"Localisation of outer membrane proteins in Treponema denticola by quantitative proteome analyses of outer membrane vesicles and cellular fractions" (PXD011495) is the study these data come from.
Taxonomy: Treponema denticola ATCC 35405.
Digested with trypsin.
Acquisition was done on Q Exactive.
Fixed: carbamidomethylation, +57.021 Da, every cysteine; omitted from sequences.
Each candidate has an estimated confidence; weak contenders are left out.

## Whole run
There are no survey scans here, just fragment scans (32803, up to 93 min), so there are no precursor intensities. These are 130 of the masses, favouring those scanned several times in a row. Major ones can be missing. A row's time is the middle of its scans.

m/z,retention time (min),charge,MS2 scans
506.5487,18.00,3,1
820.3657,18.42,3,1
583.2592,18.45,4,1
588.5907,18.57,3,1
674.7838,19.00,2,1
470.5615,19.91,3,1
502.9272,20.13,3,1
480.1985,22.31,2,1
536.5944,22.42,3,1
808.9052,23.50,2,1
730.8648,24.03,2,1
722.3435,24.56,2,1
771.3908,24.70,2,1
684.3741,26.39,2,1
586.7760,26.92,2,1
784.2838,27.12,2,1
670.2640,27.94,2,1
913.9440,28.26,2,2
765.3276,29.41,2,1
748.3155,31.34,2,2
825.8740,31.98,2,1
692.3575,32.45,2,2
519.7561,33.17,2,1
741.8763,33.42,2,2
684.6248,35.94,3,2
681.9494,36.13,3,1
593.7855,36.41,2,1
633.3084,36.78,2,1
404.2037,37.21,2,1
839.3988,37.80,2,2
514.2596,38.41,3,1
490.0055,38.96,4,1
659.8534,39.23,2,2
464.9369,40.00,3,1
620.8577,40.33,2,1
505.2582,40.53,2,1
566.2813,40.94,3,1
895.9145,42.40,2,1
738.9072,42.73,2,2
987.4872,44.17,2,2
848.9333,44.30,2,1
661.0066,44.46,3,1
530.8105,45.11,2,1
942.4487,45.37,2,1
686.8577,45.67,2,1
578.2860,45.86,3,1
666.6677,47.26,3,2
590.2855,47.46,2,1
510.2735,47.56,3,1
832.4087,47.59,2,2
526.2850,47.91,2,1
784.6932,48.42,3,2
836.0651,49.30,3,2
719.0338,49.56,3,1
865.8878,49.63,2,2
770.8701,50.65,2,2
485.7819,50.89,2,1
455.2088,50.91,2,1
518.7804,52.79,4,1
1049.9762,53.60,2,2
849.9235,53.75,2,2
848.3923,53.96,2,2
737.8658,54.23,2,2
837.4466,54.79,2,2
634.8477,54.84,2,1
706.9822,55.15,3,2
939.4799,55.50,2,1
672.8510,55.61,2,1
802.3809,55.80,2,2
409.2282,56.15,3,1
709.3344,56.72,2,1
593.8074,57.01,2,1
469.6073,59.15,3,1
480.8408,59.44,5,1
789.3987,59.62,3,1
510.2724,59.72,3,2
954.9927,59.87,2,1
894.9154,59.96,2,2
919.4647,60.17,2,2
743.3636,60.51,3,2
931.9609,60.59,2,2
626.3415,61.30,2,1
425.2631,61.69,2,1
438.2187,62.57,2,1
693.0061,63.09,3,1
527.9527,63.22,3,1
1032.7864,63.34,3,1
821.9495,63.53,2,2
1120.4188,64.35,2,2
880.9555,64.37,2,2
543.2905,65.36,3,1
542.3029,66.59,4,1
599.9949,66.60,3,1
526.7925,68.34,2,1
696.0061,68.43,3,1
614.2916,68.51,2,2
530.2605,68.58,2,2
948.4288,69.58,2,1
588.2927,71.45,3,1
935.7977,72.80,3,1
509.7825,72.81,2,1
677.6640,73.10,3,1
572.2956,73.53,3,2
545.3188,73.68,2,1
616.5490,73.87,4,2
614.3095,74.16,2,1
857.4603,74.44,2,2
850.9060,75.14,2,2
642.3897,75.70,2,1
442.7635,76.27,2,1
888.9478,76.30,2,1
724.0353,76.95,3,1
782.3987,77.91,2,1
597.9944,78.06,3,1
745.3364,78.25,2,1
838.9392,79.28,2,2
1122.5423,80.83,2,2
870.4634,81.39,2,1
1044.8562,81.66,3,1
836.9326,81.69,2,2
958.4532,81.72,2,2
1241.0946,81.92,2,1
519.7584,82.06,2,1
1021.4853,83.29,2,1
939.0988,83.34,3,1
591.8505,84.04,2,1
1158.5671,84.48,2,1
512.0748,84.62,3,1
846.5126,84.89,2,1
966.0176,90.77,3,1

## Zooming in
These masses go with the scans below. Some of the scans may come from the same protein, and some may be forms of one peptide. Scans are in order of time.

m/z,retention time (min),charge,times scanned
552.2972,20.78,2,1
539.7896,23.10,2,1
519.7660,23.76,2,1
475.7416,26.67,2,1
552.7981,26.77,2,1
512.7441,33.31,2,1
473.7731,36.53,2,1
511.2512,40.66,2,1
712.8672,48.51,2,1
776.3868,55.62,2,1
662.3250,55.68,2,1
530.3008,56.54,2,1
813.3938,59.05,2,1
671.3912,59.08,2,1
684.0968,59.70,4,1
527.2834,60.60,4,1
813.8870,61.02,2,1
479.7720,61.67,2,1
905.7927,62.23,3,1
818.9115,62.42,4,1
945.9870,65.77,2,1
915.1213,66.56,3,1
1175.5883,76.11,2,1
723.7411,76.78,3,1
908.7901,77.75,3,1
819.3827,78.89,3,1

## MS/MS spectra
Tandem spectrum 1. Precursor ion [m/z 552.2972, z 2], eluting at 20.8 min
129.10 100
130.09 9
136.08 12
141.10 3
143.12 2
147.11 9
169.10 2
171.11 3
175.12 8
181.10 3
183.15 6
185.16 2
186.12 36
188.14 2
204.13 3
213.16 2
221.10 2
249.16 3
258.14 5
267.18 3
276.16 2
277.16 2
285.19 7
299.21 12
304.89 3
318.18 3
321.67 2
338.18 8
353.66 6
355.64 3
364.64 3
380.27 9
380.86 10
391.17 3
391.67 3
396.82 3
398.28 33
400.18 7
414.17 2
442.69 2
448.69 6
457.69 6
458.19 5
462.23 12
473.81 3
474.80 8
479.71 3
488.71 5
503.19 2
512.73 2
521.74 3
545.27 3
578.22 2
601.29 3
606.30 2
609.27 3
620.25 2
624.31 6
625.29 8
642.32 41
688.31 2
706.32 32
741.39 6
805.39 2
Proposed peptide: IGKVPM(+15.99)GSNGK (prob. 99%)
From: Dihydrolipoyl dehydrogenase (lpdA, Q73M80)
Annotation: y1-H2O = 129.10; y7-CH4SO = 642.32; y2-H2O = 186.12; b4 = 398.28; y7 = 706.32; y5 = 462.23; b3 = 299.21; b4-H2O = 380.27; y1 = 147.11; y1-NH3 = 130.09; int GKV = 285.19; y8-CH4SO = 741.39; y7++ = 353.66; y2 = 204.13; y3 = 318.18; y6 = 609.27; y6-CH4SO = 545.27; b2 = 171.11; y7-CH4SO++ = 321.67; y8 = 805.39; a2 = 143.12; int PM(+15.99)GSN = 503.19; y7-H2O = 688.31

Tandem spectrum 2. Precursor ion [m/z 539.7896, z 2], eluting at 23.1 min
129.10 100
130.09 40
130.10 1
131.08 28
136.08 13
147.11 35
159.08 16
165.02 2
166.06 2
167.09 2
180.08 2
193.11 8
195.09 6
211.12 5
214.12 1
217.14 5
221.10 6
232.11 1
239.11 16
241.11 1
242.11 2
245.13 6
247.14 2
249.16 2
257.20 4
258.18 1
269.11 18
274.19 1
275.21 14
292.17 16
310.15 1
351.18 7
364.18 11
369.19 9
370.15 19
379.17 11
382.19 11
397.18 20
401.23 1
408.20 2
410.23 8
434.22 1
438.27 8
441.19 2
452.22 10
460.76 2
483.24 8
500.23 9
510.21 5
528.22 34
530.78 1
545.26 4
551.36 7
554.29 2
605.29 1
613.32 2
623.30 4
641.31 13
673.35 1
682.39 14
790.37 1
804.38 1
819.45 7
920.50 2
Proposed peptide: SATHMIYKK (prob. 99%)
From: Dihydrolipoyl dehydrogenase (lpdA, Q73M80)
Annotation: y1-H2O = 129.10; y1-NH3 = 130.09; y1 = 147.11; b5 = 528.22; a2 = 131.08; b4 = 397.18; int THM = 370.15; int HM = 269.11; b2 = 159.08; int TH = 239.11; int YK = 292.17; y5 = 682.39; y2 = 275.21; Imm-Y = 136.08; b6 = 641.31; b4-H2O = 379.17; int HMI = 382.19; a5 = 500.23; a4 = 369.19; y3 = 438.27; int THMI = 483.24; y6++ = 410.23; y4 = 551.36; y6 = 819.45; int TH-H2O = 221.10; int MI = 245.13; int TH-CO = 211.12; b5-H2O = 510.21; int MI-CO = 217.14; y2-H2O = 257.20; int HMIY = 545.26; b6-H2O = 623.30; a6 = 613.32; int ATHM = 441.19; y7++ = 460.76; y7 = 920.50; int MIY = 408.20; b3-H2O = 242.11; int HM-CO = 241.11; b7 = 804.38; y2-NH3 = 258.18; prec-H2O++ = 530.78; int ATH = 310.15

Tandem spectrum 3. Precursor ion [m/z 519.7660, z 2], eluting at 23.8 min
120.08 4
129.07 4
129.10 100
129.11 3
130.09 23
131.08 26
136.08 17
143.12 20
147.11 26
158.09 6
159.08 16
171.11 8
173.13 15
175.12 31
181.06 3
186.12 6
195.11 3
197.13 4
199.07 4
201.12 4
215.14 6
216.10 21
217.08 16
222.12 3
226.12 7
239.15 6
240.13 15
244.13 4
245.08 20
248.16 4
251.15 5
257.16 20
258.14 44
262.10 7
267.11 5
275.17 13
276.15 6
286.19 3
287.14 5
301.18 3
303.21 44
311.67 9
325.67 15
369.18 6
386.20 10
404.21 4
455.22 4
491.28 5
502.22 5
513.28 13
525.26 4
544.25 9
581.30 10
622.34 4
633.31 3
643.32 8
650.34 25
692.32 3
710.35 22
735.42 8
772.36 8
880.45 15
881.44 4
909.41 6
Proposed peptide: SAGIEYDKR (prob. 99%)
From: Dihydrolipoyl dehydrogenase (lpdA, Q73M80)
Annotation: y2 = 303.21; y1 = 175.12; a2 = 131.08; y5 = 710.35; b3 = 216.10; Imm-Y = 136.08; b2 = 159.08; y7 = 880.45; y4 = 581.30; y1-NH3 = 158.09; y2-NH3 = 286.19

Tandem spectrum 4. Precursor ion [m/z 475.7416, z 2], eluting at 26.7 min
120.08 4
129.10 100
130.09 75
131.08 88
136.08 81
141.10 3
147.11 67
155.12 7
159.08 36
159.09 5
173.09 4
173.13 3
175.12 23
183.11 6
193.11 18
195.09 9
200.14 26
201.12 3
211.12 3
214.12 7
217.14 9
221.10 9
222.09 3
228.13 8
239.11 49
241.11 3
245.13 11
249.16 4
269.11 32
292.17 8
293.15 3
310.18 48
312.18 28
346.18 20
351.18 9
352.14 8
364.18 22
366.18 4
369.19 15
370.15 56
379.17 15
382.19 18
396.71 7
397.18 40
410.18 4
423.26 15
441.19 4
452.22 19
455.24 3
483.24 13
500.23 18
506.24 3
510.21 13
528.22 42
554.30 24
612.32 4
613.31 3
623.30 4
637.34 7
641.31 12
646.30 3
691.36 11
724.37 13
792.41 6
Relative to scan 2, this peptide measures about 128.10 Da lighter. The peaks in common include scan 2's b2, b4, b5, b6 and y1. Shifted by that mass, divided by the ion's charge: that scan's y3 to 310.18 (y2 here), y4 to 423.26 (y3 here), y5 to 554.30 (y4 here), y6 to 691.36 (y5 here), y6++ to 346.18 (y5++ here).
Proposed peptide: SATHMIYK (prob. 99%)
From: Dihydrolipoyl dehydrogenase (lpdA, Q73M80)
Annotation: y1-H2O = 129.10; a2 = 131.08; Imm-Y = 136.08; y1-NH3 = 130.09; y1 = 147.11; int THM = 370.15; int TH = 239.11; y2 = 310.18; b5 = 528.22; b4 = 397.18; b2 = 159.08; int HM = 269.11; y4 = 554.30; y5++ = 346.18; a5 = 500.23; int HMI = 382.19; b4-H2O = 379.17; a4 = 369.19; y3 = 423.26; b5-H2O = 510.21; int THMI = 483.24; b6 = 641.31; y5 = 691.36; int MI = 245.13; int MI-CO = 217.14; int TH-H2O = 221.10; int THM-H2O = 352.14; y2-H2O = 292.17; y6++ = 396.71; y6 = 792.41; int ATHM = 441.19; b6-H2O = 623.30; int AT = 173.09; a6 = 613.31; y2-NH3 = 293.15; int TH-CO = 211.12; int HM-CO = 241.11

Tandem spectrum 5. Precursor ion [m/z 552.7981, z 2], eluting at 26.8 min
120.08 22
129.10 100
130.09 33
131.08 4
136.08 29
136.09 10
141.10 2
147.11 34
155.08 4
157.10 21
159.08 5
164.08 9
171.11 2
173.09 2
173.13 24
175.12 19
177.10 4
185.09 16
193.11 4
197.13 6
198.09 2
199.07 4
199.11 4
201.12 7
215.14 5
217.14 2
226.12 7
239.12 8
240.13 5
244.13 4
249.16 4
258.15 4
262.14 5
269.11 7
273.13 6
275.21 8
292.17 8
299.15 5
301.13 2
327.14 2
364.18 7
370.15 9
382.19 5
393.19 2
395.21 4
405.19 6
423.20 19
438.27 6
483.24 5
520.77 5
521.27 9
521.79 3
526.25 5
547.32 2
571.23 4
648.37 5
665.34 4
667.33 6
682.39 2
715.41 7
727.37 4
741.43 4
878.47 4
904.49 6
Relative to scan 2, this peptide measures about 26.02 Da heavier. Shared peaks include scan 2's y1, y2, y3 and y5. Shifted by that mass: scan 2's b2 to 185.09, b4 to 423.20, b6 to 667.33.
Proposed peptide: (+26.02)-SATHMIYKK (prob. 85%)
From: Dihydrolipoyl dehydrogenase (lpdA, Q73M80)
Annotation: y1-H2O = 129.10; y1 = 147.11; y1-NH3 = 130.09; Imm-Y = 136.08; a2 = 157.10; b4 = 423.20; b2 = 185.09; int THM = 370.15; y2 = 275.21; y3 = 438.27; b6 = 667.33; b4-H2O = 405.19; int HMI = 382.19; int THMI = 483.24; a4 = 395.21; a3 = 258.15; y5 = 682.39

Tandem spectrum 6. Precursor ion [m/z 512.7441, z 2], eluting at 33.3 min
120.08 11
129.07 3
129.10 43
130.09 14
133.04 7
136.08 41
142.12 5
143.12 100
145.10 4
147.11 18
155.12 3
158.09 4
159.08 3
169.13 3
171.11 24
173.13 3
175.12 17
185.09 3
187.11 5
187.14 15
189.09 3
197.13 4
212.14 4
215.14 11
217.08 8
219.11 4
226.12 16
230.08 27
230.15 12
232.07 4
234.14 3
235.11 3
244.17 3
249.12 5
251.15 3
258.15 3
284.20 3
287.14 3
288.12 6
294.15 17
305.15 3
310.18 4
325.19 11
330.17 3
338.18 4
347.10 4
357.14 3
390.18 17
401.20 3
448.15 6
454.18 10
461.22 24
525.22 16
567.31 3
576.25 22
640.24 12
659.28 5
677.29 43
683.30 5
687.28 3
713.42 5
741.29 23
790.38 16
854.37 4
Proposed peptide: GIITDACM(+15.99)K (prob. 99%)
From: Dihydrolipoyl dehydrogenase (lpdA, Q73M80)
Annotation: a2 = 143.12; y1-H2O = 129.10; y6-CH4SO = 677.29; y4-CH4SO = 461.22; b2 = 171.11; y6 = 741.29; y5-CH4SO = 576.25; y1 = 147.11; y3-CH4SO = 390.18; y2 = 294.15; y4 = 525.22; y7-CH4SO = 790.38; y1-NH3 = 130.09; y5 = 640.24; y2-CH4SO = 230.15; y3 = 454.18; Imm-C(cam) = 133.04; int TDAC = 448.15; int TDA = 288.12; y7 = 854.37; int DAC = 347.10; int ITD = 330.17; b3 = 284.20

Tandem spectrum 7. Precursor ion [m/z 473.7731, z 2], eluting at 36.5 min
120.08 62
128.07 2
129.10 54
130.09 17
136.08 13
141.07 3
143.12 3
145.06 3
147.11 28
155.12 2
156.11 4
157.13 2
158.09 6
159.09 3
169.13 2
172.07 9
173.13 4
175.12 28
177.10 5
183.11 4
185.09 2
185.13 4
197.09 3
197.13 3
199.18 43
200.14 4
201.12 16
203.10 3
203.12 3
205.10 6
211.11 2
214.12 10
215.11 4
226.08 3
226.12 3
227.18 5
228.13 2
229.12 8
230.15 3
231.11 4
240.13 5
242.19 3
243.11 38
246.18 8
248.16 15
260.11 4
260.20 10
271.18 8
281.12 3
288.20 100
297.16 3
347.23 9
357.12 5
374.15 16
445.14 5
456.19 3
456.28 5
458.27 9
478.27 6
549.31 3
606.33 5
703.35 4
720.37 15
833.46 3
Proposed peptide: IINGAMVTK (prob. 99%)
From: Dihydrolipoyl dehydrogenase (lpdA, Q73M80)
Annotation: y1-H2O = 129.10; a2 = 199.18; int NGA = 243.11; y1 = 147.11; y1-NH3 = 130.09; int NGAM = 374.15; y7 = 720.37; y2 = 248.16; y3 = 347.23; y4 = 478.27; b2 = 227.18; y6 = 606.33; int GAM = 260.11; y7-NH3 = 703.35; y8 = 833.46; y2-H2O = 230.15; y5 = 549.31

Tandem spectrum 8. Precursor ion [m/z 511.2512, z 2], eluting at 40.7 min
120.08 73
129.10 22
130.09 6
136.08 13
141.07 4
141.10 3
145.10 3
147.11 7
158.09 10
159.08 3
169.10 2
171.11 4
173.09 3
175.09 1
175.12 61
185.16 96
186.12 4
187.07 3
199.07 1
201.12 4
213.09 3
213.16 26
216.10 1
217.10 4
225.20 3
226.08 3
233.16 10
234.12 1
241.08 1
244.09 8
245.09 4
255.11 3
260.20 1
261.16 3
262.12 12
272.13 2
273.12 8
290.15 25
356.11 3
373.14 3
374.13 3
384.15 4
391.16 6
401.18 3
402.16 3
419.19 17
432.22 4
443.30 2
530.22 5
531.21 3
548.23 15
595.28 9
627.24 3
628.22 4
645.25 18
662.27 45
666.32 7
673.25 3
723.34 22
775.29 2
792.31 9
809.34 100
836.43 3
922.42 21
Proposed peptide: VLFNEEDR (prob. 99%)
From: Dihydrolipoyl dehydrogenase (lpdA, Q73M80)
Annotation: y6 = 809.34; a2 = 185.16; Imm-F = 120.08; y1 = 175.12; y5 = 662.27; b2 = 213.16; y2 = 290.15; y7 = 922.42; y5-NH3 = 645.25; y3 = 419.19; y4 = 548.23; int FN = 262.12; int LF-CO = 233.16; y1-NH3 = 158.09; y6-NH3 = 792.31; y2-NH3 = 273.12; int NE = 244.09; int FNE = 391.16; y4-H2O = 530.22; y3-NH3 = 402.16; int NEE = 373.14; int LF = 261.16; int NE-H2O = 226.08; y3-H2O = 401.18; y2-H2O = 272.13; int FN-CO = 234.12; int NE-CO = 216.10

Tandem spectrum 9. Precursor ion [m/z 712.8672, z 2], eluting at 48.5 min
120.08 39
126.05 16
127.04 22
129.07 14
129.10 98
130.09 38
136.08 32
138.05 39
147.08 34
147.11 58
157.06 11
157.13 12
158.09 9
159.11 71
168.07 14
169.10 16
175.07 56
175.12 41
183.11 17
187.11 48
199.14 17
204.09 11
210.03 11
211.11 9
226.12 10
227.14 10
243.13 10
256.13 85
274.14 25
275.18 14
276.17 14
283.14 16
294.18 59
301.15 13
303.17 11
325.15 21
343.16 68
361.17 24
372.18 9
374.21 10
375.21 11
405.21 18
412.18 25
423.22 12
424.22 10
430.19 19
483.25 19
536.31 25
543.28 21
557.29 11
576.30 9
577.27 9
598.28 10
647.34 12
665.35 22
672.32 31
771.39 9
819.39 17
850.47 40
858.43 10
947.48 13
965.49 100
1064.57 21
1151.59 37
Proposed peptide: SSVSVN(+0.98)GKELEFK (prob. 99%)
From: Dihydrolipoyl dehydrogenase (lpdA, Q73M80)
Annotation: y8 = 965.49; y1-H2O = 129.10; b3-H2O = 256.13; int SV-CO = 159.11; b4-H2O = 343.16; y2 = 294.18; y1 = 147.11; b2 = 175.07; int SV = 187.11; y7 = 850.47; Imm-F = 120.08; y1-NH3 = 130.09; y10 = 1151.59; a2 = 147.08; b3 = 274.14; y4 = 536.31; b4 = 361.17; y5 = 665.35; y9 = 1064.57; y8++ = 483.25; int N(+0.98)GKE = 430.19; y3-H2O = 405.21; int SV-H2O = 169.10; int N(+0.98)GK = 301.15; y8-H2O = 947.48; y3 = 423.22; y5-H2O = 647.34; b2-H2O = 157.06; int EL = 243.13; y10++ = 576.30; int ELE = 372.18

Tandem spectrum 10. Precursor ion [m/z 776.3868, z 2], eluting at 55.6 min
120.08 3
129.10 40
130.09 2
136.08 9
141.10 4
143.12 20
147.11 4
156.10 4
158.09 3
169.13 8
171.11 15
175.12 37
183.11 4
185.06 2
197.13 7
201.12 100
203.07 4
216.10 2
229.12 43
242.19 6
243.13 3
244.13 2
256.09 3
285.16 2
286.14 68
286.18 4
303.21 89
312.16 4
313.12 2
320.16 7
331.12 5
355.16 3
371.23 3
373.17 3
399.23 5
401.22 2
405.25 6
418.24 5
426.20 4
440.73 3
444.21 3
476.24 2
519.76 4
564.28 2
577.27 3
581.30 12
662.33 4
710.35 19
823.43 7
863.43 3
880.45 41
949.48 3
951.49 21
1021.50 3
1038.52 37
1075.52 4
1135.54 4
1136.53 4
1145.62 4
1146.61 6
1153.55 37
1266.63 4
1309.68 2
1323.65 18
Against scan 3, the neutral mass is about 513.24 Da heavier. The peaks in common include scan 3's y1, y2, y4, y5 and y7.
Proposed peptide: DIGLDSAGIEYDKR (prob. 99%)
From: Dihydrolipoyl dehydrogenase (lpdA, Q73M80)
Annotation: a2 = 201.12; y2 = 303.21; b3 = 286.14; b2 = 229.12; y7 = 880.45; y10 = 1153.55; y9 = 1038.52; y1 = 175.12; y8 = 951.49; int IG-CO = 143.12; y5 = 710.35; y12 = 1323.65; int IG = 171.11; y4 = 581.30; Imm-Y = 136.08; y6 = 823.43; int DSAG = 331.12; b4 = 399.23; y3 = 418.24; y12++ = 662.33; y10-H2O = 1135.54; y11 = 1266.63; y9++ = 519.76; int DS = 203.07; y10-NH3 = 1136.53; y2-NH3 = 286.18; int GLDS = 373.17; y10++ = 577.27; y9-NH3 = 1021.50; y7++ = 440.73; y1-NH3 = 158.09; a4 = 371.23; int IE = 243.13; y7-NH3 = 863.43; y3-NH3 = 401.22; int DS-H2O = 185.06; y4-NH3 = 564.28; int DK = 244.13; y8++ = 476.24; int SAG = 216.10

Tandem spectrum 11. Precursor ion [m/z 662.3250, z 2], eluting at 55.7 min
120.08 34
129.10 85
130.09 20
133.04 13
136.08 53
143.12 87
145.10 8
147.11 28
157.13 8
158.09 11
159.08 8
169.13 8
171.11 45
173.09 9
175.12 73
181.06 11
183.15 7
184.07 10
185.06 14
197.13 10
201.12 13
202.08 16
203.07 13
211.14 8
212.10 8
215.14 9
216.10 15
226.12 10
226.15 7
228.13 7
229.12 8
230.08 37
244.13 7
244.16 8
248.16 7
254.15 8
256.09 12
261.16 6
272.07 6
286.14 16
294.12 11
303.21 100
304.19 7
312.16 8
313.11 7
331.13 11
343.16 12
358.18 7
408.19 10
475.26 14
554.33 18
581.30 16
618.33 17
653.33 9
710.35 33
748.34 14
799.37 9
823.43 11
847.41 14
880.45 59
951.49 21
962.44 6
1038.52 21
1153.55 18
Against scan 10, the neutral mass is about 228.12 Da lighter. The peaks in common include that scan's y2, y4, y5, y6, y7, y8, y9 and y10.
Proposed peptide: GLDSAGIEYDKR (prob. 90%)
From: Dihydrolipoyl dehydrogenase (lpdA, Q73M80)
Annotation: y2 = 303.21; a2 = 143.12; y1 = 175.12; y7 = 880.45; Imm-Y = 136.08; b2 = 171.11; y5 = 710.35; y8 = 951.49; y9 = 1038.52; y10 = 1153.55; y4 = 581.30; b3 = 286.14; int SAG = 216.10; int DS-H2O = 185.06; int LD-CO = 201.12; int DS = 203.07; y6 = 823.43; y1-NH3 = 158.09; int DSAG = 331.13; prec-H2O++ = 653.33; int SA = 159.08; int LD = 229.12; int DK = 244.13

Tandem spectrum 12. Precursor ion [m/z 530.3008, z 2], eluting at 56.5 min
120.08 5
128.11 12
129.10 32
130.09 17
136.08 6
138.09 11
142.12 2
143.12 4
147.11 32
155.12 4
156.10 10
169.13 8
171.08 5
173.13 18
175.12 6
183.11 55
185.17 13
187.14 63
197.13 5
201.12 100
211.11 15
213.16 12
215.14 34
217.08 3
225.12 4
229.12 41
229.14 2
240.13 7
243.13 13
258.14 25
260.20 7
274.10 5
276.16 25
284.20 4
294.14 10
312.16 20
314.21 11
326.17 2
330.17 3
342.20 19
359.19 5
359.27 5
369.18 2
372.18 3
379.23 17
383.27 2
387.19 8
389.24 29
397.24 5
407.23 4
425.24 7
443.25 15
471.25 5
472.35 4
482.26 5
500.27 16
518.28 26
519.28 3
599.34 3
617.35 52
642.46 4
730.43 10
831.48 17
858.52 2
Proposed peptide: EVTIVELEK (prob. 99%)
From: Dihydrolipoyl dehydrogenase (lpdA, Q73M80)
Annotation: a2 = 201.12; int TI-CO = 187.14; y5 = 617.35; b2 = 229.12; int TI = 215.14; y1 = 147.11; y1-H2O = 129.10; y3 = 389.24; y4 = 518.28; y2-H2O = 258.14; y2 = 276.16; b3-H2O = 312.16; int IVE = 342.20; y1-NH3 = 130.09; y7 = 831.48; y4-H2O = 500.27; b4 = 443.25; b2-H2O = 211.11; int EL = 243.13; int IV-CO = 185.17; int IV = 213.16; int VTI = 314.21; y6 = 730.43; b4-H2O = 425.24; int TI-H2O = 197.13; int VELE = 471.25; int EL-H2O = 225.12; int ELE = 372.18; y5-H2O = 599.34; b3 = 330.17

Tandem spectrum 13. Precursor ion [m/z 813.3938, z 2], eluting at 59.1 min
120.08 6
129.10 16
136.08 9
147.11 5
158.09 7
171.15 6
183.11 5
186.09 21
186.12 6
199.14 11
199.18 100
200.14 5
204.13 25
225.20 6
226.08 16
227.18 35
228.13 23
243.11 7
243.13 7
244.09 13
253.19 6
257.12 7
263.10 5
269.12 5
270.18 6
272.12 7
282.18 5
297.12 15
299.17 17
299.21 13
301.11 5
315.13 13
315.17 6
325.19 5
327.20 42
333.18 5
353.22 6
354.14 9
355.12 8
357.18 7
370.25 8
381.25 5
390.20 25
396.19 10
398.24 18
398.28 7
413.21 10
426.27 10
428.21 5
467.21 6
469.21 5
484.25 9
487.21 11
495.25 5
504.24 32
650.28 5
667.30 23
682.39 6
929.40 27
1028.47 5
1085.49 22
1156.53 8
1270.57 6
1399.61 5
Proposed peptide: LIENAGVDFYNGEGK (prob. 99%)
From: Dihydrolipoyl dehydrogenase (lpdA, Q73M80)
Annotation: a2 = 199.18; b2 = 227.18; y5 = 504.24; y8 = 929.40; y4 = 390.20; y2 = 204.13; int AGV = 228.13; y6 = 667.30; y10 = 1085.49; int NA = 186.09; y1-H2O = 129.10; int EN-H2O = 226.08; int ENA-H2O = 297.12; int ENA = 315.13; int EN = 244.09; y5-NH3 = 487.21; Imm-Y = 136.08; y11 = 1156.53; int IE = 243.13; int GVD = 272.12; int NA-CO = 158.09; int IEN = 357.18; int NAG = 243.11; y3-H2O = 315.17; y12 = 1270.57; y2-H2O = 186.12; Imm-F = 120.08; y9 = 1028.47; int IENA = 428.21; y3 = 333.18; y1 = 147.11; int DF = 263.10; int NGE = 301.11; y13 = 1399.61; y6-NH3 = 650.28

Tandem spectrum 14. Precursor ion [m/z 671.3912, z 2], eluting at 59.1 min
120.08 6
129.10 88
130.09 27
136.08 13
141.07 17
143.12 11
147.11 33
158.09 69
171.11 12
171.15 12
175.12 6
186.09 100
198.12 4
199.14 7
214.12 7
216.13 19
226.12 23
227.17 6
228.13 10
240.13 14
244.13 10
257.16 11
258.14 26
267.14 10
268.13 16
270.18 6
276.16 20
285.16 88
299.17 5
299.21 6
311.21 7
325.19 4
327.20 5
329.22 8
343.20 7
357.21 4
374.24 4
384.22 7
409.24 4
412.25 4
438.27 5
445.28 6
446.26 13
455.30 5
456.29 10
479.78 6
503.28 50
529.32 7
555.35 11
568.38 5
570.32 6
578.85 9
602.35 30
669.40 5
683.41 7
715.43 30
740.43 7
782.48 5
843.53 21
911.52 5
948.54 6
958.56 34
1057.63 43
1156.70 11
Proposed peptide: NAVVDKLVGGIEK (prob. 99%)
From: Dihydrolipoyl dehydrogenase (lpdA, Q73M80)
Annotation: b2 = 186.09; b3 = 285.16; y1-H2O = 129.10; a2 = 158.09; y5 = 503.28; y10 = 1057.63; y9 = 958.56; y1 = 147.11; y6 = 602.35; y7 = 715.43; y1-NH3 = 130.09; y2-H2O = 258.14; y8 = 843.53; y2 = 276.16; int DK-CO = 216.13; b3-NH3 = 268.13; y4 = 446.26; int VV-CO = 171.15; int AV = 171.11; a3 = 257.16; y11 = 1156.70; int AV-CO = 143.12; int GGI = 228.13; int DK = 244.13; b3-H2O = 267.14; y11++ = 578.85; b7 = 740.43; y10++ = 529.32; int VGG = 214.12; int VDK = 343.20; b4 = 384.22; int VV = 199.14; int AVV = 270.18; y9++ = 479.78; int LVGG = 327.20; int DKL = 357.21

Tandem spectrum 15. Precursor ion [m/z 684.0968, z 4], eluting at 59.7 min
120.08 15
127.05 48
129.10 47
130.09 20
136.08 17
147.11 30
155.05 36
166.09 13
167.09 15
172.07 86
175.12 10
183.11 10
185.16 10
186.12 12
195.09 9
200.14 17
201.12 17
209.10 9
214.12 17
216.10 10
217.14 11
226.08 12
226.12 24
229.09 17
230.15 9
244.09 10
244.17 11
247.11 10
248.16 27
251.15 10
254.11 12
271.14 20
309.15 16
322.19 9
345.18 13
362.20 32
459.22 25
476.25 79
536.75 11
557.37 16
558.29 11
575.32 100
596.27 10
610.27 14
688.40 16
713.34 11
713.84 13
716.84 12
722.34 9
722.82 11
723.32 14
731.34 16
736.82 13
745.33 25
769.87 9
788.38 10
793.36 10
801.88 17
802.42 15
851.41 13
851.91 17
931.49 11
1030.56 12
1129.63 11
Proposed peptide: GNVM(+15.99)LAHNAENQGHLVVENIVNNTK isolated at M+2 (prob. 90%)
From: Dihydrolipoyl dehydrogenase (lpdA, Q73M80)
Annotation: y5 = 575.32; b2 = 172.07; y4 = 476.25; y1-H2O = 129.10; b2-NH3 = 155.05; y3 = 362.20; y1 = 147.11; y2 = 248.16; b14++ = 745.33; y4-NH3 = 459.22; y1-NH3 = 130.09; b3 = 271.14; b15++ = 801.88; b16++ M+1 = 851.91; int NN = 229.09; int NV = 214.12; y6 = 688.40; int GH-CO = 167.09; y3-NH3 = 345.18; b14-NH3++ = 736.82; b16++ = 851.41; int EN-H2O = 226.08; int NV-CO = 186.12; y9 = 1030.56; b3-NH3 = 254.11; y5-NH3 = 558.29; y8 = 931.49; y10 = 1129.63; int HL = 251.15; int VM(+15.99) = 247.11; int EN = 244.09; b15-NH3++ = 793.36; int NT = 216.10; int LAH = 322.19; int GH = 195.09; int AH = 209.10; y2-H2O = 230.15

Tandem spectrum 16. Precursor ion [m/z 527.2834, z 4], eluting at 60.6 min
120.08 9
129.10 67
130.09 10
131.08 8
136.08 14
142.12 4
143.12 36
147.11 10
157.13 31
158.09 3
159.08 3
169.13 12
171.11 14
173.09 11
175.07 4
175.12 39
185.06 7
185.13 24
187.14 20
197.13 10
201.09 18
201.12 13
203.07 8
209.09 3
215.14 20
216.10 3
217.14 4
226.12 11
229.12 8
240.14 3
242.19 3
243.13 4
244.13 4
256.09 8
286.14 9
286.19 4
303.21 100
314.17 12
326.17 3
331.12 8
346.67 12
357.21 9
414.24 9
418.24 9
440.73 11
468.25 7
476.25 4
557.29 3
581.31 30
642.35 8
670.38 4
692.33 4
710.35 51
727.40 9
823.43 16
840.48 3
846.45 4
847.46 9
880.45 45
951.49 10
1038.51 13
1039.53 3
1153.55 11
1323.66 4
Compared with scan 10, this peptide measures about 554.35 Da heavier. Recurring here: that scan's y6, y7, y7++, y8, y8++, y9, y10 and y12. Moved by the same mass: scan 10's b3 to 840.48 (b8 here).
Proposed peptide: IAEIKDIGLDSAGIEYDKR (prob. 99%)
From: Dihydrolipoyl dehydrogenase (lpdA, Q73M80)
Annotation: y2 = 303.21; y5 = 710.35; y7 = 880.45; y1 = 175.12; int IG-CO = 143.12; a2 = 157.13; y4 = 581.31; b2 = 185.13; int EI-CO = 215.14; int AE = 201.09; y6 = 823.43; Imm-Y = 136.08; int IG = 171.11; int DI-CO = 201.12; y9 = 1038.51; b3 = 314.17; y5-H2O++ = 346.67; int AE-CO = 173.09; y7++ = 440.73; y10 = 1153.55; y8 = 951.49; y3 = 418.24; int DIG = 286.14; int KDIG = 414.24; int IKD = 357.21; b13++ = 642.35; int DSAG = 331.12; int DS = 203.07; int DI = 229.12; int SA-CO = 131.08; int DS-H2O = 185.06; y2-NH3 = 286.19; int KD = 244.13; y5-H2O = 692.33; y12 = 1323.66; y8++ = 476.25; int DS-CO = 175.07; int EI = 243.13; b6 = 670.38; int IK = 242.19; int SA = 159.08; b8 = 840.48; y1-NH3 = 158.09; int SAG = 216.10

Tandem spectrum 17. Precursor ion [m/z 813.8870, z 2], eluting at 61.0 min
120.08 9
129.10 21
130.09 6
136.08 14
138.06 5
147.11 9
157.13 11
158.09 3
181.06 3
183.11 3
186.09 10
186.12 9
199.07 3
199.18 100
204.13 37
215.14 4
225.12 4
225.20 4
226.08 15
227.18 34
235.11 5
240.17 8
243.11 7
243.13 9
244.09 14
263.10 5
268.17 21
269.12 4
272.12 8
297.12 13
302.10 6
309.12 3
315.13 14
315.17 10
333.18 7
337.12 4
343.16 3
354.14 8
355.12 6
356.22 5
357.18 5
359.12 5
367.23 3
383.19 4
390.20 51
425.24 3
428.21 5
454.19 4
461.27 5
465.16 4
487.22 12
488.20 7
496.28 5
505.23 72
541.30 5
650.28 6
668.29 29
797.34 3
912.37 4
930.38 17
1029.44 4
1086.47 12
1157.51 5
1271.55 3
Relative to scan 13, this peptide measures about 0.99 Da heavier. Recurring here: that scan's b2, y1, y2, y3 and y4. Moved by the same mass: scan 13's y5 to 505.23, y6 to 668.29, y8 to 930.38, y9 to 1029.44, y10 to 1086.47.
Proposed peptide: LIENAGVDFYN(+0.98)GEGK (prob. 99%)
From: Dihydrolipoyl dehydrogenase (lpdA, Q73M80)
Annotation: a2 = 199.18; y5 = 505.23; y4 = 390.20; y2 = 204.13; b2 = 227.18; y6 = 668.29; y1-H2O = 129.10; y8 = 930.38; int EN-H2O = 226.08; int EN = 244.09; int ENA = 315.13; Imm-Y = 136.08; int ENA-H2O = 297.12; y5-H2O = 487.22; y10 = 1086.47; int NA = 186.09; y3-H2O = 315.17; y1 = 147.11; int IE = 243.13; y2-H2O = 186.12; Imm-F = 120.08; int GVD = 272.12; y3 = 333.18; int NAG = 243.11; y5-NH3 = 488.20; int N(+0.98)GE = 302.10; y6-H2O = 650.28; y1-NH3 = 130.09; int IEN = 357.18; int DF = 263.10; int DF-CO = 235.11; y11 = 1157.51; int IENA = 428.21; b5 = 541.30; int N(+0.98)GEG = 359.12; b3 = 356.22; y8-H2O = 912.37; int YN(+0.98)GE = 465.16; int IE-CO = 215.14; y9 = 1029.44; int IE-H2O = 225.12; y7-H2O = 797.34; int NA-CO = 158.09; int AGVD = 343.16; y12 = 1271.55

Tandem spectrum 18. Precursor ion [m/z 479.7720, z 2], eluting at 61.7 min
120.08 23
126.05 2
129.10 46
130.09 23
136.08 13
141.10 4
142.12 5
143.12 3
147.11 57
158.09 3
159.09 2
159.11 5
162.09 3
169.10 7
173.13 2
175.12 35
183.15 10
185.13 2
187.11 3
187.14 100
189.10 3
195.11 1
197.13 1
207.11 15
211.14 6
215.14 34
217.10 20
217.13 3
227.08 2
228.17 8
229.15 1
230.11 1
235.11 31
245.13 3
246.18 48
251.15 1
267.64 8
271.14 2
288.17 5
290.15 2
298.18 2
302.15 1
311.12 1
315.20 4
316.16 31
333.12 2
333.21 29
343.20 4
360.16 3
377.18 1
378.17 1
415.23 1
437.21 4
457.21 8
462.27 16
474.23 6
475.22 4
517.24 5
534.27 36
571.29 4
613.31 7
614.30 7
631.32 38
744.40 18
Proposed peptide: TILPPFDR (prob. 99%)
From: Dihydrolipoyl dehydrogenase (lpdA, Q73M80)
Annotation: a2 = 187.14; y5 = 631.32; y4 = 534.27; y1 = 175.12; b2 = 215.14; y5++ = 316.16; Imm-F = 120.08; y6 = 744.40; int LP-CO = 183.15; y4++ = 267.64; int PPFD = 457.21; y5-NH3 = 614.30; y5-H2O = 613.31; int LP = 211.14; y4-NH3 = 517.24; y3 = 437.21; int PFD = 360.16; y1-NH3 = 158.09; int PF-CO = 217.13; int PF = 245.13; y2 = 290.15; int PP = 195.11; b2-H2O = 197.13

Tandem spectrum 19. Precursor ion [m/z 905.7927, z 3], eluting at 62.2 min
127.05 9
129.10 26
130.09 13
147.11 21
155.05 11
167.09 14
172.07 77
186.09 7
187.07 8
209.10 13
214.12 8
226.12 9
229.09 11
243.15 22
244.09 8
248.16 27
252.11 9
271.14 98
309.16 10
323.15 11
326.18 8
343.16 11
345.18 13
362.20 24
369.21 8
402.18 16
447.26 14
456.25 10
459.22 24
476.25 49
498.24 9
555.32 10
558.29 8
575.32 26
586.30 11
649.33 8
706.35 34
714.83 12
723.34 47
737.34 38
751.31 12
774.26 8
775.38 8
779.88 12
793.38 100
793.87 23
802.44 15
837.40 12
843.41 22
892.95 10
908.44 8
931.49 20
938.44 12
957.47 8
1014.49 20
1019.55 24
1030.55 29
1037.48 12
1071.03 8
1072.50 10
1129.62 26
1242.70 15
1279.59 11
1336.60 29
Proposed peptide: GNVMLAHNAENQGHLVVENIVNNTK (prob. 99%)
From: Dihydrolipoyl dehydrogenase (lpdA, Q73M80)
Annotation: b3 = 271.14; b2 = 172.07; y4 = 476.25; b14++ = 737.34; b13 = 1336.60; y9 = 1030.55; y2 = 248.16; y5 = 575.32; y1-H2O = 129.10; y10 = 1129.62; y3 = 362.20; y4-NH3 = 459.22; b15++ = 793.87; b16++ = 843.41; a3 = 243.15; y1 = 147.11; b19++ = 1014.49; y8 = 931.49; b4 = 402.18; y7 = 802.44; y11 = 1242.70; y1-NH3 = 130.09; y3-NH3 = 345.18; int AH = 209.10; b10 = 1037.48; b8 = 837.40; b6 = 586.30; int AHN = 323.15; b12 = 1279.59; int NN = 229.09; b2-NH3 = 155.05; int VEN = 343.16; b17++ = 892.95; int VENI = 456.25; b5-NH3 = 498.24; int HN = 252.11; y5-NH3 = 558.29; b20++ = 1071.03; int EN = 244.09; b9 = 908.44; int NV = 214.12; b18++ = 957.47; int NA = 186.09

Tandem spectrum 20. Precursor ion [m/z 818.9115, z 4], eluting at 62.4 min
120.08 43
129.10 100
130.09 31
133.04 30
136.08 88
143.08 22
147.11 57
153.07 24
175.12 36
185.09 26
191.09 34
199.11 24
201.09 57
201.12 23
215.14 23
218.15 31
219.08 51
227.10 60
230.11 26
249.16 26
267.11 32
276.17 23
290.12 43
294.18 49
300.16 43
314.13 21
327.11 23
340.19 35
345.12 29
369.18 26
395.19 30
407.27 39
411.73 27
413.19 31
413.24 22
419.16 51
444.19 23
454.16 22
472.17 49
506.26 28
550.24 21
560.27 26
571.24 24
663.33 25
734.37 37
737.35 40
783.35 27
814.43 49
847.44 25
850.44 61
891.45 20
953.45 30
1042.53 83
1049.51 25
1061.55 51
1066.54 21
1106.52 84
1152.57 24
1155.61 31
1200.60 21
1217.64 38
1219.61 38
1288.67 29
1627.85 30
Proposed peptide: HEKQDVIPSCVYSTPEIAGVGLSEKEAEAK isolated at M+1 (prob. 90%)
From: Dihydrolipoyl dehydrogenase (lpdA, Q73M80)
Annotation: y1-H2O = 129.10; Imm-Y = 136.08; b7 = 850.44; y1 = 147.11; y10 = 1061.55; y16++ = 814.43; b6 = 737.35; y12 = 1217.64; int PEI = 340.19; b2 = 267.11; y1-NH3 = 130.09; y2 = 218.15; Imm-C(cam) = 133.04; y16 = 1627.85; int PSC = 345.12; y13 = 1288.67; b6++ = 369.18; int PSCV = 444.19; y2-NH3 = 201.12; int PSC-H2O = 327.11; y12-NH3 = 1200.60; y8 = 891.45

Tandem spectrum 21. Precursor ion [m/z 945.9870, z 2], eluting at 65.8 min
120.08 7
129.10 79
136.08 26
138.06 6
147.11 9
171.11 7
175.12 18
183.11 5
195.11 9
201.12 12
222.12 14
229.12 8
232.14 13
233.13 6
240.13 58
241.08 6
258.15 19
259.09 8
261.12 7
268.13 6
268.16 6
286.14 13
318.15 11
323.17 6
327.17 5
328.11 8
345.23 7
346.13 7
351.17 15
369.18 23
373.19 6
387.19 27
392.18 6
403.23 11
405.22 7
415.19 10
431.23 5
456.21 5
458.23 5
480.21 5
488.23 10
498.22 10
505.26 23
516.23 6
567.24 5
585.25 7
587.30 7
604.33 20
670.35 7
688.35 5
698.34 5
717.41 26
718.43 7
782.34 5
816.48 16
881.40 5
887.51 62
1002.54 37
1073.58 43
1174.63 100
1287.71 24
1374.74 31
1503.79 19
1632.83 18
Proposed peptide: EKEESITADAVIVCIGR isolated at M+1 (prob. 99%)
From: Dihydrolipoyl dehydrogenase (lpdA, Q73M80)
Annotation: y11 = 1174.63; y8 = 887.51; b2-H2O = 240.13; y10 = 1073.58; y9 = 1002.54; y13 = 1374.74; b3 = 387.19; y6 = 717.41; y12 = 1287.71; y4 = 505.26; b3-H2O = 369.18; y5 = 604.33; y14 = 1503.79; b2 = 258.15; y15 = 1632.83; y1 = 175.12; y7 = 816.48; int DAV = 286.14; y2 = 232.14; int SI = 201.12; y4-NH3 = 488.23; b4-H2O = 498.22; int EES-H2O = 328.11; int EE = 259.09; y3 = 345.23; b5-H2O = 585.25; int EES = 346.13; int AV = 171.11; y5-NH3 = 587.30; b4 = 516.23; int EE-H2O = 241.08; int IVC = 373.19; b6-H2O = 698.34; int SI-H2O = 183.11

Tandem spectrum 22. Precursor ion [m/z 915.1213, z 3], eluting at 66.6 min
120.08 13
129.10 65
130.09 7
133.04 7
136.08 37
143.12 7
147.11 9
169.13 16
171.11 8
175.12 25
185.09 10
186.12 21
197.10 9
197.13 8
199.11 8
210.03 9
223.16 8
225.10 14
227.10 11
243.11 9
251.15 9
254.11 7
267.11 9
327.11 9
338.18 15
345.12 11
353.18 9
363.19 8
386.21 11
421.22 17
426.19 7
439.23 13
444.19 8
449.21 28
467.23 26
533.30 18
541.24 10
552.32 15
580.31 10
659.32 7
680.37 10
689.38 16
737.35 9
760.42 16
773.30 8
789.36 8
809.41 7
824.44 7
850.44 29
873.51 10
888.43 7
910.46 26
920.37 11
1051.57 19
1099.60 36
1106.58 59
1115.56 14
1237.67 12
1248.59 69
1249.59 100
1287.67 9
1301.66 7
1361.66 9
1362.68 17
Proposed peptide: HEKQDVIPSCVYSTPEIAGVGLSEK (prob. 90%)
From: Dihydrolipoyl dehydrogenase (lpdA, Q73M80)
Annotation: y1-H2O = 129.10; Imm-Y = 136.08; y11 = 1099.60; b7 = 850.44; y5 = 533.30; y8 = 760.42; y7 = 689.38; y9 = 873.51; b2 = 267.11; y13 = 1287.67; y1 = 147.11; y3 = 363.19; Imm-C(cam) = 133.04; y1-NH3 = 130.09

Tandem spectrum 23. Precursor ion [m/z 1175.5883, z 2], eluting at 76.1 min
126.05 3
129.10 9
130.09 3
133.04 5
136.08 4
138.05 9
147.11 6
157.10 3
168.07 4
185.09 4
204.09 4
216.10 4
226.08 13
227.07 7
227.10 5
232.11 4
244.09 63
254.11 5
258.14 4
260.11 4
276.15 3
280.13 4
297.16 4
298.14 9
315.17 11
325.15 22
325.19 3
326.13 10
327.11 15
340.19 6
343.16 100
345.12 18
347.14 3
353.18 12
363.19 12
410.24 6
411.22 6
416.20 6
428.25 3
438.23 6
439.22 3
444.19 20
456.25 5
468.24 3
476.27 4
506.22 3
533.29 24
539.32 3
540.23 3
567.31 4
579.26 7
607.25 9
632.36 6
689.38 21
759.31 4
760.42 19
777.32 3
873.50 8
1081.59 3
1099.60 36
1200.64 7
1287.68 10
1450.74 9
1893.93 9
Proposed peptide: QDVIPSCVYSTPEIAGVGLSEK isolated at M+1 (prob. 99%)
From: Dihydrolipoyl dehydrogenase (lpdA, Q73M80)
Annotation: b3 = 343.16; b2 = 244.09; y11 = 1099.60; y5 = 533.29; b3-H2O = 325.15; y7 = 689.38; int PSCV = 444.19; y8 = 760.42; int PSC = 345.12; int PSC-H2O = 327.11; b2-H2O = 226.08; y3 = 363.19; a3 = 315.17; y13 = 1287.68; b3-NH3 = 326.13; int PSCVY = 607.25; y18 = 1893.93; y14 = 1450.74; y1-H2O = 129.10; y9 = 873.50; y12 = 1200.64; b2-NH3 = 227.07; b4-H2O = 438.23; y1 = 147.11; int PEIA = 411.22; int PEI = 340.19; y6 = 632.36; int PE = 227.10; b4 = 456.25; Imm-C(cam) = 133.04; int CV-CO = 232.11; int CV = 260.11; Imm-Y = 136.08; int PEIAGV = 567.31; y2-H2O = 258.14; a2 = 216.10; y4 = 476.27; int PS = 185.09; a4 = 428.25; int PEIAG = 468.24; y2 = 276.15; y11-H2O = 1081.59; int GV = 157.10; b4-NH3 = 439.22; y1-NH3 = 130.09; int SCV = 347.14

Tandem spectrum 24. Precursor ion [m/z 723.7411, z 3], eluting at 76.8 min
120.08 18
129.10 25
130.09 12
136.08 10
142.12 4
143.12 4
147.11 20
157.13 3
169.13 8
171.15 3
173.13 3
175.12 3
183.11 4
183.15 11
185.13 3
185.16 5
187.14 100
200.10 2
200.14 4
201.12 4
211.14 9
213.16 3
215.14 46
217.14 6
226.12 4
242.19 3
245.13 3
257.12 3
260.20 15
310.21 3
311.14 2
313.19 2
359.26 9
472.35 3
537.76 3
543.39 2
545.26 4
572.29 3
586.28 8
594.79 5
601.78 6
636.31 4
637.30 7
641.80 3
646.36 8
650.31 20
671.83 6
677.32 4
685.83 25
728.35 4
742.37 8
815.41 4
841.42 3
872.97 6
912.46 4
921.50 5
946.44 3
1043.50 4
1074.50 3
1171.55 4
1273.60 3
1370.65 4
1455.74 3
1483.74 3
Relative to scan 18, the neutral mass is about 1210.67 Da heavier. Shared peaks include scan 18's b2. Shifted by that mass, divided by the ion's charge: that scan's y4++ to 872.97 (y15++ here), y5++ to 921.50 (y16++ here).
Proposed peptide: TILPPFDRDIAMQQAIVLK (prob. 90%)
From: Dihydrolipoyl dehydrogenase (lpdA, Q73M80)
Annotation: a2 = 187.14; b2 = 215.14; y1-H2O = 129.10; y1 = 147.11; Imm-F = 120.08; y2 = 260.20; y1-NH3 = 130.09; int LP-CO = 183.15; y3 = 359.26; int LP = 211.14; y15++ = 872.97; y16++ = 921.50; int IV-CO = 185.16; int IV = 213.16; int PF = 245.13; int IA = 185.13; b3-H2O = 310.21; y2-H2O = 242.19; y4 = 472.35; int IA-CO = 157.13; int QQ = 257.12; y5 = 543.39; int QA = 200.10; int QAI = 313.19

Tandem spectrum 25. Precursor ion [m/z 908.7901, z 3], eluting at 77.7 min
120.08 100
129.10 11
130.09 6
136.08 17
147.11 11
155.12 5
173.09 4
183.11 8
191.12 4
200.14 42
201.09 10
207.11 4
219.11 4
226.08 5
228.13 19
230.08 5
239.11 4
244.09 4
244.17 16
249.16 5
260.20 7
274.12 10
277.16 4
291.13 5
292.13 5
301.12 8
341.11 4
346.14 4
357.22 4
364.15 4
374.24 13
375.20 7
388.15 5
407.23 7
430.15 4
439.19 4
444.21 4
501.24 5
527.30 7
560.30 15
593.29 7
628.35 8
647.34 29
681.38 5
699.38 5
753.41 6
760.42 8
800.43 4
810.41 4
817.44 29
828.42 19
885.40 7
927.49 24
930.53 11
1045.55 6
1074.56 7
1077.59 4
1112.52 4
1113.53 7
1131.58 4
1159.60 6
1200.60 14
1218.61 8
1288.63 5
Proposed peptide: YLLHTAEVFGSFAENDLGLSGENLK (prob. 99%)
From: Dihydrolipoyl dehydrogenase (lpdA, Q73M80)
Annotation: Imm-F = 120.08; int NL-CO = 200.14; y8 = 817.44; y6 = 647.34; b8 = 927.49; int NL = 228.13; b7 = 828.42; Imm-Y = 136.08; y5 = 560.30; b11-H2O = 1200.60; y3 = 374.24; y9 = 930.53; y1 = 147.11; y1-H2O = 129.10; int FGS-H2O = 274.12; int AE = 201.09; b11 = 1218.61; y7 = 760.42; b5 = 628.35; int GEN = 301.12; y2 = 260.20; b4 = 527.30; b9 = 1074.56; y11 = 1159.60; y1-NH3 = 130.09; y10 = 1045.55; b6 = 699.38; int ND = 230.08; a2 = 249.16; int SGEN = 388.15; y12 = 1288.63; int EN-H2O = 226.08; int FGS = 292.13; b6-H2O = 681.38; int FA = 219.11; int HTAE = 439.19; int EN = 244.09; y3-NH3 = 357.22; int AEND = 430.15; b10 = 1131.58; a7 = 800.43; b7-H2O = 810.41; int HT = 239.11; int TA = 173.09; b2 = 277.16; int FA-CO = 191.12

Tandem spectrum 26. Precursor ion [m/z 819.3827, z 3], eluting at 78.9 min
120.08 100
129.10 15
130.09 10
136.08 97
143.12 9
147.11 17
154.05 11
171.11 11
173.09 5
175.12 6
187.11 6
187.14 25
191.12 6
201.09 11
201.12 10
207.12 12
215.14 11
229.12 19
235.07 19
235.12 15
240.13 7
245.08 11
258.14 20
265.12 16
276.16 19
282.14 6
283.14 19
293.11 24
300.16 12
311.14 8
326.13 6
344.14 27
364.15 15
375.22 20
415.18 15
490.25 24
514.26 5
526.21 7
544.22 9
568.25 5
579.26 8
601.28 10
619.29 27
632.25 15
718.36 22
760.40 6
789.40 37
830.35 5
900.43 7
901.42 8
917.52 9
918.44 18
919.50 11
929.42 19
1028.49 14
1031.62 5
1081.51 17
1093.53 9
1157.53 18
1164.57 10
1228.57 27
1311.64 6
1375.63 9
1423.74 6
Proposed peptide: SM(+15.99)YPHPTVVEAFYEAVEDVEK (prob. 99%)
From: Dihydrolipoyl dehydrogenase (lpdA, Q73M80)
Annotation: Imm-F = 120.08; Imm-Y = 136.08; y7 = 789.40; int VED = 344.14; b11 = 1228.57; y5 = 619.29; y4 = 490.25; int YE = 293.11; y6 = 718.36; y3 = 375.22; y2-H2O = 258.14; b8 = 929.42; int FY-CO = 283.14; int VE = 229.12; b2 = 235.07; y2 = 276.16; b10 = 1157.53; y8 = 918.44; y9 = 1081.51; y1 = 147.11; int YE-CO = 265.12; int PH = 235.12; y1-H2O = 129.10; int YEA = 364.15; b5 = 632.25; b9 = 1028.49; int VEA = 300.16; int PH-CO = 207.12; int ED = 245.08; int EA = 201.09; int AV = 171.11; y1-NH3 = 130.09; int TV = 201.12; y5-H2O = 601.28; b11-CH4SO = 1164.57; b10-CH4SO = 1093.53; int AV-CO = 143.12; b12 = 1375.63; y8-NH3 = 901.42; int FY = 311.14; b10++ = 579.26; y8-H2O = 900.43; int VEA-H2O = 282.14; int VED-H2O = 326.13; b12-CH4SO = 1311.64; b5-CH4SO = 568.25; b7 = 830.35; int EA-CO = 173.09

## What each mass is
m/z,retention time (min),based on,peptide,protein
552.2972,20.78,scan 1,IGKVPM(+15.99)GSNGK,lpdA
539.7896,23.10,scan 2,SATHMIYKK,lpdA
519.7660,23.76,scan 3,SAGIEYDKR,lpdA
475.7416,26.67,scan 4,SATHMIYK,lpdA
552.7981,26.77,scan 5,(+26.02)-SATHMIYKK,lpdA
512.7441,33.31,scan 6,GIITDACM(+15.99)K,lpdA
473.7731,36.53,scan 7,IINGAMVTK,lpdA
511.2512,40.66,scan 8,VLFNEEDR,lpdA
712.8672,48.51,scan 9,SSVSVN(+0.98)GKELEFK,lpdA
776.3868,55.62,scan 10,DIGLDSAGIEYDKR,lpdA
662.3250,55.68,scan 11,GLDSAGIEYDKR,lpdA
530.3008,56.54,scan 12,EVTIVELEK,lpdA
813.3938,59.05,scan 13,LIENAGVDFYNGEGK,lpdA
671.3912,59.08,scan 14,NAVVDKLVGGIEK,lpdA
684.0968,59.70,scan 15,GNVM(+15.99)LAHNAENQGHLVVENIVNNTK isolated at M+2,lpdA
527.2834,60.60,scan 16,IAEIKDIGLDSAGIEYDKR,lpdA
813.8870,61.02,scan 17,LIENAGVDFYN(+0.98)GEGK,lpdA
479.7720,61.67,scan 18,TILPPFDR,lpdA
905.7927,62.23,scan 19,GNVMLAHNAENQGHLVVENIVNNTK,lpdA
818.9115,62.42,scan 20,HEKQDVIPSCVYSTPEIAGVGLSEKEAEAK isolated at M+1,lpdA
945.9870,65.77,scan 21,EKEESITADAVIVCIGR isolated at M+1,lpdA
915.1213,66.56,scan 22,HEKQDVIPSCVYSTPEIAGVGLSEK,lpdA
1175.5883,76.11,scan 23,QDVIPSCVYSTPEIAGVGLSEK isolated at M+1,lpdA
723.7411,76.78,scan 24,TILPPFDRDIAMQQAIVLK,lpdA
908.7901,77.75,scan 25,YLLHTAEVFGSFAENDLGLSGENLK,lpdA
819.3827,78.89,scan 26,SM(+15.99)YPHPTVVEAFYEAVEDVEK,lpdA

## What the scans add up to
- Scans 1, 2, 3, 4, 5, 6, 7, 8, 9, 10, 11, 12, 13, 14, 15, 16, 17, 18, 19, 20, 21, 22, 23, 24, 25 and 26: 23 peptides of Dihydrolipoyl dehydrogenase (lpdA, Q73M80). These scans cover residues 49-73, 84-111, 116-128, 188-215, 221-229, 241-285, 300-354, 360-370, 383-390 and 424-453 of its 453 residues.